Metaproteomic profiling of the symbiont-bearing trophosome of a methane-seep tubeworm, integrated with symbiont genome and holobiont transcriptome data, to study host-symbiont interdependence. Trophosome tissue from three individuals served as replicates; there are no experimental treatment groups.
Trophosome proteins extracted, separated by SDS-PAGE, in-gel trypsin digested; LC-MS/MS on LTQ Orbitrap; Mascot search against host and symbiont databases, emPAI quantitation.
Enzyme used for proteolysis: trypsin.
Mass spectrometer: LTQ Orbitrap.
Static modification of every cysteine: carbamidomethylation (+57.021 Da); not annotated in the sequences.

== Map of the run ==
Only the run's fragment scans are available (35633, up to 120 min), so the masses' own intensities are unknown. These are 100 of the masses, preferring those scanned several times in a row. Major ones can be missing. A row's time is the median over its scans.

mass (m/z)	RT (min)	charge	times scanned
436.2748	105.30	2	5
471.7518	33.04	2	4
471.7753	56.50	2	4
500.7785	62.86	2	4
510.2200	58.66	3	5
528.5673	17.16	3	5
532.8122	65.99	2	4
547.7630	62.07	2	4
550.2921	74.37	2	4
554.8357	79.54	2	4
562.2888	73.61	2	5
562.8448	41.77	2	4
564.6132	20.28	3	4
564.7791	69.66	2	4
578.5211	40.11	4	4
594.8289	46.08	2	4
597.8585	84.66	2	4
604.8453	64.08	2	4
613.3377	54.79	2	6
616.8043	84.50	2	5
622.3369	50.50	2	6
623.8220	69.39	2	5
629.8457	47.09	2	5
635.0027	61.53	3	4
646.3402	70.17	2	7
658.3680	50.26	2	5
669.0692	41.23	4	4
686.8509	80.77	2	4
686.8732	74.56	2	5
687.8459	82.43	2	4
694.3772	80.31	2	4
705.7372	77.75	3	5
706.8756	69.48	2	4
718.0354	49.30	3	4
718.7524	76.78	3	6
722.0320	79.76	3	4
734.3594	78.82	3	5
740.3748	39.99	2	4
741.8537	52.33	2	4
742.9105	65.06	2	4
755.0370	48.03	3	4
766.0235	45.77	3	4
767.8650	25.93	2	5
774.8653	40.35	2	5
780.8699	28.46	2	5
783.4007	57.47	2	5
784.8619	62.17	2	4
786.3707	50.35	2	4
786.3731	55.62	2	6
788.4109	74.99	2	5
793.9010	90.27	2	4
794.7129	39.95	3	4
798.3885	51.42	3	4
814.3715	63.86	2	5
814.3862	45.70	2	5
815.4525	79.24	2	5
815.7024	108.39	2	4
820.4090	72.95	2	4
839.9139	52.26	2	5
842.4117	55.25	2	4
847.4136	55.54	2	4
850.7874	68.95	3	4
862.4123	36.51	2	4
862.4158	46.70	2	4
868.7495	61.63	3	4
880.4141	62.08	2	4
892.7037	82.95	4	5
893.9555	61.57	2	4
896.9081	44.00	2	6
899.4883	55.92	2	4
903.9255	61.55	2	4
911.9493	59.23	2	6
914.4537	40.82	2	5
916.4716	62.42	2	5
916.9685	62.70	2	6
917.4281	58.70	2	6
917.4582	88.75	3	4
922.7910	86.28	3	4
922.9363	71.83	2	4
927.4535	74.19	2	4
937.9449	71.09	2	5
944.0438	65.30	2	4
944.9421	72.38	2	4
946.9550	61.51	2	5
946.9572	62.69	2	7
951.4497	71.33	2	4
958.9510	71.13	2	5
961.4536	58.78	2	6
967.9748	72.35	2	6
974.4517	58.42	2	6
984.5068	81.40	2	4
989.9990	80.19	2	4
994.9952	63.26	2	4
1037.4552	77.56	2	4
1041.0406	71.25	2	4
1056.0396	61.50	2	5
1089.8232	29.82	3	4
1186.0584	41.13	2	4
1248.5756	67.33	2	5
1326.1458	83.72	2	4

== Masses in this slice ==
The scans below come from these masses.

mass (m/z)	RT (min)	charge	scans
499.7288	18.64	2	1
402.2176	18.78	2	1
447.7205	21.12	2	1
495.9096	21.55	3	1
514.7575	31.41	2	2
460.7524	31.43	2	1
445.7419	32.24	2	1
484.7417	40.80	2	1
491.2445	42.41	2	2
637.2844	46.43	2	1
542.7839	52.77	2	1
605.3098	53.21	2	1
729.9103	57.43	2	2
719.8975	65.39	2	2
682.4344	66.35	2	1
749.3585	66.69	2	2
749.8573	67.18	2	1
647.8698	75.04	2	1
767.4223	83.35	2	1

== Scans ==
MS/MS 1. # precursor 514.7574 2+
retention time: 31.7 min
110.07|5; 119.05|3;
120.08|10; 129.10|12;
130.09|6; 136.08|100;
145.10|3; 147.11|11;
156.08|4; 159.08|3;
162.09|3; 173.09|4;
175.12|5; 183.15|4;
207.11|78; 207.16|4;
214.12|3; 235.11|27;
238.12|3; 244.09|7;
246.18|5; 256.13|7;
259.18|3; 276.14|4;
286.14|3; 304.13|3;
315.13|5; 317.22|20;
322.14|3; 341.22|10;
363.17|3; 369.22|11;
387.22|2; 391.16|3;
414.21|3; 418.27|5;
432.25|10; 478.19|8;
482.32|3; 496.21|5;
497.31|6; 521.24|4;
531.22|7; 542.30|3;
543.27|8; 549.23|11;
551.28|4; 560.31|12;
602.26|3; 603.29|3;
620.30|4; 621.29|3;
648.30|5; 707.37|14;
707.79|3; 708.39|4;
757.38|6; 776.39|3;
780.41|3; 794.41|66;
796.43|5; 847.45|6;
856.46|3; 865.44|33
Possible peptides:
1. YASFQDAVK 0.99
Ions assigned: {"147.11": "y1+", "246.18": "y2+", "317.22": "y3+", "432.25": "y4+", "560.31": "y5+", "707.37": "y6+", "794.41": "y7+", "865.44": "y8+", "235.11": "b2+", "322.14": "b3+", "129.10": "y1-H2O+", "130.09": "y1-NH3+", "543.27": "y5-NH3+", "776.39": "y7-H2O+", "304.13": "b3-H2O+", "207.11": "a2+", "159.08": "int. AS", "244.09": "int. QD", "276.14": "int. FQ", "315.13": "int. QDA", "363.17": "int. SFQ", "391.16": "int. FQD", "478.19": "int. SFQD", "120.08": "Imm-F", "136.08": "Imm-Y"}

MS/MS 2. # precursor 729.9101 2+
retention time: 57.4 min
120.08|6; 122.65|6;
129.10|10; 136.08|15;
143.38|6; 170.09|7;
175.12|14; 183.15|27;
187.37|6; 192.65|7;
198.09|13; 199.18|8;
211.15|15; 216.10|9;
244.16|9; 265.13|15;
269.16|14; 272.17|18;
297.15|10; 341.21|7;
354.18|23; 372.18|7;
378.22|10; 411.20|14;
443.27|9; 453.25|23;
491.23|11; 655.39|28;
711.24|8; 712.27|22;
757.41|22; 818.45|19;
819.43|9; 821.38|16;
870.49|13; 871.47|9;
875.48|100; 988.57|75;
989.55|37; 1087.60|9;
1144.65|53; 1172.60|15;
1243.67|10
Possible peptides:
1. GGTVGVIGYGGGVIPR 0.99
Ions assigned: {"175.12": "y1+", "272.17": "y2+", "655.39": "y7+", "818.45": "y8+", "875.48": "y9+", "988.57": "y10+", "1144.65": "y12+", "216.10": "b3+", "198.09": "b3-H2O+", "297.15": "b4-H2O+", "354.18": "b5-H2O+", "453.25": "b6-H2O+", "183.15": "int. IP-CO", "211.15": "int. IP", "136.08": "Imm-Y"}

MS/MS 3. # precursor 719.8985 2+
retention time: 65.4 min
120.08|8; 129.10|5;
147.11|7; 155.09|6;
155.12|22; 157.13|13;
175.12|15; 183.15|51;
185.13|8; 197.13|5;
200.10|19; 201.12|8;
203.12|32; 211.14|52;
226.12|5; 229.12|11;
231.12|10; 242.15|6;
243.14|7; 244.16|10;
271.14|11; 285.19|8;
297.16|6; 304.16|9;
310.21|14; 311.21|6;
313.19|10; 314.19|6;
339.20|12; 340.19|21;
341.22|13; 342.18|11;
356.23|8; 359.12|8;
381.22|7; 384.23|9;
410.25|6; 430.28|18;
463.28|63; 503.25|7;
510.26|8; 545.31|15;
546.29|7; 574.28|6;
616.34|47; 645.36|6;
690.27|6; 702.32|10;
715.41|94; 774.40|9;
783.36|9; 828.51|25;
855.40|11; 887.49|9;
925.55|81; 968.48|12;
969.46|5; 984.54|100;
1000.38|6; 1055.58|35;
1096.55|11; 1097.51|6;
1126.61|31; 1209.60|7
Possible peptides:
1. AGALAAPIEIVEER 0.99
Ions assigned: {"175.12": "y1+", "304.16": "y2+", "645.36": "y5+", "774.40": "y6+", "887.49": "y7+", "984.54": "y8+", "1055.58": "y9+", "1126.61": "y10+", "200.10": "b3+", "313.19": "b4+", "384.23": "b5+", "285.19": "a4+", "356.23": "a5+", "242.15": "int. GAL", "340.19": "int. PIE"}

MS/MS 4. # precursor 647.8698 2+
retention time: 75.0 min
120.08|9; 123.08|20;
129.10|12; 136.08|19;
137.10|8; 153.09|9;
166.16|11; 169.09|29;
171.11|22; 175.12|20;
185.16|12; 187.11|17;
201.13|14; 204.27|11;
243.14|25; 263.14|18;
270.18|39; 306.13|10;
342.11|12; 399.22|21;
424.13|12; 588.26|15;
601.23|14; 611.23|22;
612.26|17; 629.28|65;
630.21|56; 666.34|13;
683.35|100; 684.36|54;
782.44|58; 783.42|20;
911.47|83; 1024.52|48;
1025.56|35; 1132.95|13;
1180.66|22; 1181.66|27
Possible peptides:
1. IGVIEVPTFYR as its M+1 isotope 0.99
Ions assigned: {"175.12": "y1+", "683.35": "y5+", "911.47": "y7+", "1180.66": "y10+", "171.11": "b2+", "270.18": "b3+", "399.22": "int. GVIE", "120.08": "Imm-F", "136.08": "Imm-Y", "1181.66": "y10+ iso1"}

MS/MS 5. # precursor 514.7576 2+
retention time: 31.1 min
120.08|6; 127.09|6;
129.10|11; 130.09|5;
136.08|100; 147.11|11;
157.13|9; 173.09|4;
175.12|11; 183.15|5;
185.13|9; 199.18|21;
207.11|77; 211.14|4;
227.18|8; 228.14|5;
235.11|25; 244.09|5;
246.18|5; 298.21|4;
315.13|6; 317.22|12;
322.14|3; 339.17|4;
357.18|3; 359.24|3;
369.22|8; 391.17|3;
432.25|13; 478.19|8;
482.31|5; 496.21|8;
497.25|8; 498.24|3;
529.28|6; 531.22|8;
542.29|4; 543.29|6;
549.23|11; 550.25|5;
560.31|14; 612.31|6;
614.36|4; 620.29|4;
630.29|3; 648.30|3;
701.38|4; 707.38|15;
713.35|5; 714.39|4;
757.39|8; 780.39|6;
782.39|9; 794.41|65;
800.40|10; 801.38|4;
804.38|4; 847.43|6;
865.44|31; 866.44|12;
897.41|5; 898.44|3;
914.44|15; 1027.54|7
The same precursor as scan 1. Recurring here: scan 1's y1+, y2+, y3+, y4+, y5+, y6+, y7+ and y8+.
Possible peptides:
1. YASFQDAVK 0.99
Ions assigned: {"147.11": "y1+", "246.18": "y2+", "317.22": "y3+", "432.25": "y4+", "560.31": "y5+", "707.38": "y6+", "794.41": "y7+", "865.44": "y8+", "235.11": "b2+", "322.14": "b3+", "129.10": "y1-H2O+", "130.09": "y1-NH3+", "542.29": "y5-H2O+", "543.29": "y5-NH3+", "847.43": "y8-H2O+", "207.11": "a2+", "244.09": "int. QD", "478.19": "int. SFQD", "120.08": "Imm-F", "136.08": "Imm-Y"}

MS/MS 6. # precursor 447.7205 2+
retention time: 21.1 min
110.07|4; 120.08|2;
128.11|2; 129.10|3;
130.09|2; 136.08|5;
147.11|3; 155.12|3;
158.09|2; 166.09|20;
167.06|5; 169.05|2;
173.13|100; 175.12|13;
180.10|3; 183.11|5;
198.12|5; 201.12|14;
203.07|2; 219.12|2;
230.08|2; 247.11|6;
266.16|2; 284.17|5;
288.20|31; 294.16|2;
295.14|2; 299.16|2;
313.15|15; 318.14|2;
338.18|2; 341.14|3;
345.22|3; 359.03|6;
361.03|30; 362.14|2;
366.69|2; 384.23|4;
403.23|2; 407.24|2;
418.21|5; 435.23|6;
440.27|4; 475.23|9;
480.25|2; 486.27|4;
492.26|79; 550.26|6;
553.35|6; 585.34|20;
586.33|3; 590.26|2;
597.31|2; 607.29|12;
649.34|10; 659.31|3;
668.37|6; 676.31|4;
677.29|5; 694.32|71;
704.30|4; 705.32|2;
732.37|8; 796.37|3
Possible peptides:
1. SLSDGPYR 0.99
Ions assigned: {"175.12": "y1+", "338.18": "y2+", "435.23": "y3+", "492.26": "y4+", "607.29": "y5+", "694.32": "y6+", "201.12": "b2+", "158.09": "y1-NH3+", "418.21": "y3-NH3+", "475.23": "y4-NH3+", "590.26": "y5-NH3+", "295.14": "y5-H2O++", "676.31": "y6-H2O+", "677.29": "y6-NH3+", "183.11": "b2-H2O+", "173.13": "a2+", "203.07": "int. SD", "318.14": "int. GPY", "136.08": "Imm-Y"}

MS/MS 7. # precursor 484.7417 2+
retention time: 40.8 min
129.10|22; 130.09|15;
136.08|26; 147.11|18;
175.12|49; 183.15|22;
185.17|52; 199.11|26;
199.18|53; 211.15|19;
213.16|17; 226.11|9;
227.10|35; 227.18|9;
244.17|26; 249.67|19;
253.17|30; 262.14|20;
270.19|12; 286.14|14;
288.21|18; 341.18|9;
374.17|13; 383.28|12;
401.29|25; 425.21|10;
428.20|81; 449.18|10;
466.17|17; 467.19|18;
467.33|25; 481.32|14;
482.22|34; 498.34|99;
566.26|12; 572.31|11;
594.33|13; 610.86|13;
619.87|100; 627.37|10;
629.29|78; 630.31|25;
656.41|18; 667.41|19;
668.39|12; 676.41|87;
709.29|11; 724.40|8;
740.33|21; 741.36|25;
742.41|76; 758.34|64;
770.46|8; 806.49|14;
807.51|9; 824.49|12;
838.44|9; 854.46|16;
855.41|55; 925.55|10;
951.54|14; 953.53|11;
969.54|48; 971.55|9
Possible peptides:
1. LPEFGYDK 0.99
Ions assigned: {"147.11": "y1+", "262.14": "y2+", "425.21": "y3+", "482.22": "y4+", "629.29": "y5+", "758.34": "y6+", "428.20": "y7++", "211.15": "b2+", "129.10": "y1-H2O+", "130.09": "y1-NH3+", "740.33": "y6-H2O+", "183.15": "a2+", "374.17": "int. PEF", "136.08": "Imm-Y"}

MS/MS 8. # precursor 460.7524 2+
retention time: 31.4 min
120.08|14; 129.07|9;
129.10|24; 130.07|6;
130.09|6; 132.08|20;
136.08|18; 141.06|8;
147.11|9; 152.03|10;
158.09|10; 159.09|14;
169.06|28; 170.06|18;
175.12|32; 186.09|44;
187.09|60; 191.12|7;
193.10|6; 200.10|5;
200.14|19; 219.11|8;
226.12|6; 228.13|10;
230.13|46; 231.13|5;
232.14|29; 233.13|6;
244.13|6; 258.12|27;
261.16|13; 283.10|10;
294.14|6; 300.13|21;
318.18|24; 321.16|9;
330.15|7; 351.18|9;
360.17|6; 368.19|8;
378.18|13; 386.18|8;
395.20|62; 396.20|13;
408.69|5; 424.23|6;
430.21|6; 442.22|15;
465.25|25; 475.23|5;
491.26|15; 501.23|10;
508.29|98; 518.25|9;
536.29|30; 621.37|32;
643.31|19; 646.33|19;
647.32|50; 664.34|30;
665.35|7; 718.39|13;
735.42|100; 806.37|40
Possible peptides:
1. GQNILGYR 0.98
Ions assigned: {"175.12": "y1+", "395.20": "y3+", "508.29": "y4+", "621.37": "y5+", "735.42": "y6+", "186.09": "b2+", "300.13": "b3+", "321.16": "y2-NH3+", "378.18": "y3-NH3+", "491.26": "y4-NH3+", "718.39": "y6-NH3+", "169.06": "b2-NH3+", "283.10": "b3-NH3+", "158.09": "a2+", "200.14": "int. NI-CO", "228.13": "int. NI", "136.08": "Imm-Y"}

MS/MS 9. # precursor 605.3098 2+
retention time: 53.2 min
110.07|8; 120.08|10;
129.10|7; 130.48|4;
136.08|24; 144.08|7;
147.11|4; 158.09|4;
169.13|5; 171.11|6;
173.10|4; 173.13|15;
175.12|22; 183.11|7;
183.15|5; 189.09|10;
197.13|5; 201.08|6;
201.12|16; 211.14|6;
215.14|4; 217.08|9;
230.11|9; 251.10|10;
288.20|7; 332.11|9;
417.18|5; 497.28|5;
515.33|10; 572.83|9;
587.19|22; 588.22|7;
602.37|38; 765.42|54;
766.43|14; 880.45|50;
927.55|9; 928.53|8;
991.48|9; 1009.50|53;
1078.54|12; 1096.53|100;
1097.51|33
Possible peptides:
1. ISEDYSNLLR 0.99
Ions assigned: {"175.12": "y1+", "288.20": "y2+", "515.33": "y4+", "602.37": "y5+", "765.42": "y6+", "880.45": "y7+", "1009.50": "y8+", "1096.53": "y9+", "201.12": "b2+", "158.09": "y1-NH3+", "991.48": "y8-H2O+", "183.11": "b2-H2O+", "173.13": "a2+", "217.08": "int. SE", "251.10": "int. YS", "332.11": "int. SED", "136.08": "Imm-Y"}

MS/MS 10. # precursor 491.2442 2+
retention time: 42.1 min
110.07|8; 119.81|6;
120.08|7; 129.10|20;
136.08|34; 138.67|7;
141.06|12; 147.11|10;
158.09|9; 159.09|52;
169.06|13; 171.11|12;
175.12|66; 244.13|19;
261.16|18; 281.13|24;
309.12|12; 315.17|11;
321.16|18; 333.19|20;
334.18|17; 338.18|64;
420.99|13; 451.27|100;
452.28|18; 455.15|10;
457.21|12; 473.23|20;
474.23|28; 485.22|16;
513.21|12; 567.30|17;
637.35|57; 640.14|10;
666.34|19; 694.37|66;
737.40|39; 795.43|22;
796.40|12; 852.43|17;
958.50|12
Possible peptides:
1. EGTGWLYR 0.99
Ions assigned: {"175.12": "y1+", "338.18": "y2+", "451.27": "y3+", "637.35": "y4+", "694.37": "y5+", "795.43": "y6+", "852.43": "y7+", "158.09": "y1-NH3+", "321.16": "y2-NH3+", "169.06": "b2-H2O+", "513.21": "b5-H2O+", "136.08": "Imm-Y", "159.09": "Imm-W"}

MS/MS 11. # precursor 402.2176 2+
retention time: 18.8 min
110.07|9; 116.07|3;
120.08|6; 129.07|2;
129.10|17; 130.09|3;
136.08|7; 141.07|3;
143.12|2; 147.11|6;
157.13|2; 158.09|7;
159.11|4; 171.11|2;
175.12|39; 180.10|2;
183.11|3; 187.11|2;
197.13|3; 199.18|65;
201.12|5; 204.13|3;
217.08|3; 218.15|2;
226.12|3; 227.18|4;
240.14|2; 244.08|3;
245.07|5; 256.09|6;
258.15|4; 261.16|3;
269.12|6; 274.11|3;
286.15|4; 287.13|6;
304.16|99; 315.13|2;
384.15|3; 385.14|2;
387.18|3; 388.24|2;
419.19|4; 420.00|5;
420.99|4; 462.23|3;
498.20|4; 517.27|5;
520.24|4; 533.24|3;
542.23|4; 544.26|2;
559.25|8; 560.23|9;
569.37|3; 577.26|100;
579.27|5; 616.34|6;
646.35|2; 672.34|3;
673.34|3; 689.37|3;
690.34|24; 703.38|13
Possible peptides:
1. LIGTDER 0.99
Ions assigned: {"175.12": "y1+", "304.16": "y2+", "419.19": "y3+", "520.24": "y4+", "577.26": "y5+", "690.34": "y6+", "227.18": "b2+", "158.09": "y1-NH3+", "286.15": "y2-H2O+", "287.13": "y2-NH3+", "559.25": "y5-H2O+", "560.23": "y5-NH3+", "672.34": "y6-H2O+", "199.18": "a2+", "143.12": "int. IG-CO", "171.11": "int. IG", "217.08": "int. TD", "256.09": "int. GTD-H2O", "274.11": "int. GTD"}

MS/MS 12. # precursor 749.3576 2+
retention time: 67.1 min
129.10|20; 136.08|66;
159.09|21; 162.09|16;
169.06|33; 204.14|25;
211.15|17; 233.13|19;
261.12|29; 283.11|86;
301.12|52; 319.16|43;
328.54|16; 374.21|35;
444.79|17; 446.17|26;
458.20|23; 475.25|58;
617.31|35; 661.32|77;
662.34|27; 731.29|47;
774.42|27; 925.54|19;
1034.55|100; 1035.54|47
Possible peptides:
1. EGNYPYIWGVDGK 0.99
Ions assigned: {"204.14": "y2+", "319.16": "y3+", "475.25": "y5+", "774.42": "y7+", "1034.55": "y9+", "301.12": "b3+", "129.10": "y1-H2O+", "169.06": "b2-H2O+", "283.11": "b3-H2O+", "446.17": "b4-H2O+", "458.20": "int. WGVD", "617.31": "int. PYIWG", "136.08": "Imm-Y", "159.09": "Imm-W"}

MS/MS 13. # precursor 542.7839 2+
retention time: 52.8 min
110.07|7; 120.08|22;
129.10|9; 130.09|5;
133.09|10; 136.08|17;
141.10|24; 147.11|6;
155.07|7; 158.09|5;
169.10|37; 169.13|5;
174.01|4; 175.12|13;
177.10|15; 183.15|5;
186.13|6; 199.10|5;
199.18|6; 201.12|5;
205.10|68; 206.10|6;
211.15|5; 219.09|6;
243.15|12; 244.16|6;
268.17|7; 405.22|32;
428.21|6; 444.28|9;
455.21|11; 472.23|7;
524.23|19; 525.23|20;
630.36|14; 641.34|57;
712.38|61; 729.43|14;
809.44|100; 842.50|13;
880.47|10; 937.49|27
Possible peptides:
1. FGAPAVGFYR 0.99
Ions assigned: {"175.12": "y1+", "641.34": "y5+", "712.38": "y6+", "809.44": "y7+", "405.22": "y7++", "880.47": "y8+", "937.49": "y9+", "205.10": "b2+", "158.09": "y1-NH3+", "177.10": "a2+", "141.10": "int. AP-CO", "169.10": "int. AP", "120.08": "Imm-F", "136.08": "Imm-Y"}

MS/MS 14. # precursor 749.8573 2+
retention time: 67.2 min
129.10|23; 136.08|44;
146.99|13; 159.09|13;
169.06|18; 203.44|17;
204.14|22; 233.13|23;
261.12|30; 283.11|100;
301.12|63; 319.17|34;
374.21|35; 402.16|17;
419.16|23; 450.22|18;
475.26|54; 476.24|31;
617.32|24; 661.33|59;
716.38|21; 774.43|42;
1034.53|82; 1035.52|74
Possible peptides:
1. EGNYPYIWGVDGK as its M+1 isotope 0.99
Ions assigned: {"204.14": "y2+", "319.17": "y3+", "475.26": "y5+", "661.33": "y6+", "774.43": "y7+", "1034.53": "y9+", "301.12": "b3+", "129.10": "y1-H2O+", "169.06": "b2-H2O+", "283.11": "b3-H2O+", "374.21": "int. PYI", "617.32": "int. PYIWG", "136.08": "Imm-Y", "159.09": "Imm-W"}

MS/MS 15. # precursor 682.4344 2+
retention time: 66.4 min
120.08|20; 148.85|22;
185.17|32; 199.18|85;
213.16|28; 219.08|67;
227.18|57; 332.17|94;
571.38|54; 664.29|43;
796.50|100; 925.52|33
Possible peptides:
1. IILVEPQPLLTK 0.90
Ions assigned: {"571.38": "y5+", "796.50": "y7+", "925.52": "y8+", "227.18": "b2+", "199.18": "a2+", "185.17": "int. LV-CO", "213.16": "int. LV"}

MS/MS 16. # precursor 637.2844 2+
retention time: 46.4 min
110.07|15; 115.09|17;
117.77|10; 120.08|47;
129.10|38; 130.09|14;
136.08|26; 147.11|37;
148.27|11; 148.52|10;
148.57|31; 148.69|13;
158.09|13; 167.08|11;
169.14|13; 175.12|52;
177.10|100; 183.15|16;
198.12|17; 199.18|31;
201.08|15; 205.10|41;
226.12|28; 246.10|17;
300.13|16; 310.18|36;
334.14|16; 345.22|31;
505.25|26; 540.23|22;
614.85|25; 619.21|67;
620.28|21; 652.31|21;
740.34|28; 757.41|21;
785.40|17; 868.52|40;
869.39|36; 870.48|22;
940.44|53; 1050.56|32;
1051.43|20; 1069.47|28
Possible peptides:
1. GFEAESLDDYK 0.99
Ions assigned: {"147.11": "y1+", "310.18": "y2+", "540.23": "y4+", "740.34": "y6+", "869.39": "y7+", "940.44": "y8+", "1069.47": "y9+", "205.10": "b2+", "334.14": "b3+", "129.10": "y1-H2O+", "130.09": "y1-NH3+", "177.10": "a2+", "120.08": "Imm-F", "136.08": "Imm-Y"}

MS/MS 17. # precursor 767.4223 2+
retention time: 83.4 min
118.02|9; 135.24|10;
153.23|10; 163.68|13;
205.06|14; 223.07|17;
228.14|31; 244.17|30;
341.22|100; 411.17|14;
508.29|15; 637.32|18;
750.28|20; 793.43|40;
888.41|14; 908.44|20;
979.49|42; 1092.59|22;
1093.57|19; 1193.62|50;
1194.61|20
Possible peptides:
1. GAVITLADGVEGYLR 0.99
Ions assigned: {"508.29": "y4+", "637.32": "y5+", "793.43": "y7+", "908.44": "y8+", "979.49": "y9+", "1193.62": "y11+", "228.14": "b3+", "341.22": "b4+"}

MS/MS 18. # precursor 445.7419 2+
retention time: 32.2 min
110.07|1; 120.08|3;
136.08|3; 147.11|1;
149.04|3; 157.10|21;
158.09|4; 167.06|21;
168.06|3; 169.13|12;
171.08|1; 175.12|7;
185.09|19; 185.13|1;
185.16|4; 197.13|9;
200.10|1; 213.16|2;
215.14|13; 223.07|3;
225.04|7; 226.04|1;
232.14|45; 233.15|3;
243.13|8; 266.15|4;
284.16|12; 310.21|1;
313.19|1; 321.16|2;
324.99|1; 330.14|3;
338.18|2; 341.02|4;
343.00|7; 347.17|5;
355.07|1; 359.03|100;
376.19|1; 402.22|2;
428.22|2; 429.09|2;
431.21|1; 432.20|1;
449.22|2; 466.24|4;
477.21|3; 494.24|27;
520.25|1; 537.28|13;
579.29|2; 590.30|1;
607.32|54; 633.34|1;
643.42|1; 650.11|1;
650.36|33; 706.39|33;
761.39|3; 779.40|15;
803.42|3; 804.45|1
Possible peptides:
1. SPVIFDGR 0.99
Ions assigned: {"175.12": "y1+", "232.14": "y2+", "347.17": "y3+", "494.24": "y4+", "607.32": "y5+", "706.39": "y6+", "402.22": "y7++", "185.09": "b2+", "284.16": "b3+", "158.09": "y1-NH3+", "330.14": "y3-NH3+", "477.21": "y4-NH3+", "590.30": "y5-NH3+", "266.15": "b3-H2O+", "157.10": "a2+", "169.13": "int. PV-CO", "185.16": "int. VI-CO", "197.13": "int. PV", "213.16": "int. VI", "310.21": "int. PVI", "120.08": "Imm-F"}

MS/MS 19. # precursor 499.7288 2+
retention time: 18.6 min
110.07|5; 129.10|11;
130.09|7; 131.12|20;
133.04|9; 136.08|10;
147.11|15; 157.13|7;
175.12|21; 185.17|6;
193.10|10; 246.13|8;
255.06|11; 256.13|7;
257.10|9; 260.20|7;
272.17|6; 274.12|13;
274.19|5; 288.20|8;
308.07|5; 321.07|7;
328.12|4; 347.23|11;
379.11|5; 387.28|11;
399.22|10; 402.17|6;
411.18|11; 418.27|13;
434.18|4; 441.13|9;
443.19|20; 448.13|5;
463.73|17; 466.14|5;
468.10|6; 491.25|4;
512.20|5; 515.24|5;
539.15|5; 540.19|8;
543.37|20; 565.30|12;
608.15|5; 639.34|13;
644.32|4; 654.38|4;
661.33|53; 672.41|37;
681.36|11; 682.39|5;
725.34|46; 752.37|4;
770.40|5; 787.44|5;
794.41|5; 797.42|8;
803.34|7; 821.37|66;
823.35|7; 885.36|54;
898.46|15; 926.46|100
Possible peptides:
1. ICCM[+15.9949]ASLK 0.99
Ions assigned: {"147.11": "y1+", "260.20": "y2+", "347.23": "y3+", "418.27": "y4+", "565.30": "y5+", "725.34": "y6+", "885.36": "y7+", "443.19": "y7++", "274.12": "b2+", "129.10": "y1-H2O+", "130.09": "y1-NH3+", "661.33": "y6-CH4SO+", "821.37": "y7-CH4SO+", "411.18": "y7-CH4SO++", "434.18": "y7-H2O++", "246.13": "a2+", "539.15": "int. CCM[+15.9949]A", "133.04": "Imm-C(cam)"}

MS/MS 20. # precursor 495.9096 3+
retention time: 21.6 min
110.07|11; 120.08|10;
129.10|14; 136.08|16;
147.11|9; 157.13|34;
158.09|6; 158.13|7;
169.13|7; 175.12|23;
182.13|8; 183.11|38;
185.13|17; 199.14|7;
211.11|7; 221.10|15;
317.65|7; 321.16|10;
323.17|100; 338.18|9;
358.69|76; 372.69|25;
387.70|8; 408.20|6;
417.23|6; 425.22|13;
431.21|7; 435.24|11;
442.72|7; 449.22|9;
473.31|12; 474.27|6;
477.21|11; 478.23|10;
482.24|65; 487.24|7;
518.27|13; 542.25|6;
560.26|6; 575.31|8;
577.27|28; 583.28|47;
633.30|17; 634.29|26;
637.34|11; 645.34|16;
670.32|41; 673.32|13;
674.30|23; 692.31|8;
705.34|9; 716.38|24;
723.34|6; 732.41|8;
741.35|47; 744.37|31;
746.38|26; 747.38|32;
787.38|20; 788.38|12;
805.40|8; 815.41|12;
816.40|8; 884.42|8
Possible peptides:
1. LSSRSNADASASYR as its M+1 isotope 0.80
Ions assigned: {"175.12": "y1+", "338.18": "y2+", "425.22": "y3+", "583.28": "y5+", "645.34": "b6+", "323.17": "b6++", "716.38": "b7+", "358.69": "b7++", "158.09": "y1-NH3+", "321.16": "y2-NH3+", "634.29": "y12-NH3++", "183.11": "b2-H2O+", "884.42": "b9-H2O+", "442.72": "b9-H2O++", "136.08": "Imm-Y"}

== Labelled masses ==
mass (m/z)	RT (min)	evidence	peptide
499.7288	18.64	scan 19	ICCM[+15.9949]ASLK
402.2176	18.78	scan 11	LIGTDER
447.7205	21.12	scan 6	SLSDGPYR
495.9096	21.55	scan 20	LSSRSNADASASYR as its M+1 isotope (uncertain)
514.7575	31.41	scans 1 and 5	YASFQDAVK
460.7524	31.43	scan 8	GQNILGYR
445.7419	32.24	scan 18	SPVIFDGR
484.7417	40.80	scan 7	LPEFGYDK
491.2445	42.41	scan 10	EGTGWLYR
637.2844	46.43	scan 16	GFEAESLDDYK
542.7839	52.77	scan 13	FGAPAVGFYR
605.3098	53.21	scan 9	ISEDYSNLLR
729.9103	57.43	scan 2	GGTVGVIGYGGGVIPR
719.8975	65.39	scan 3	AGALAAPIEIVEER
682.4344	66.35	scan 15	IILVEPQPLLTK
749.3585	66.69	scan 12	EGNYPYIWGVDGK
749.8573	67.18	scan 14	EGNYPYIWGVDGK as its M+1 isotope
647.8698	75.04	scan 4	IGVIEVPTFYR as its M+1 isotope
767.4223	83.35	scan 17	GAVITLADGVEGYLR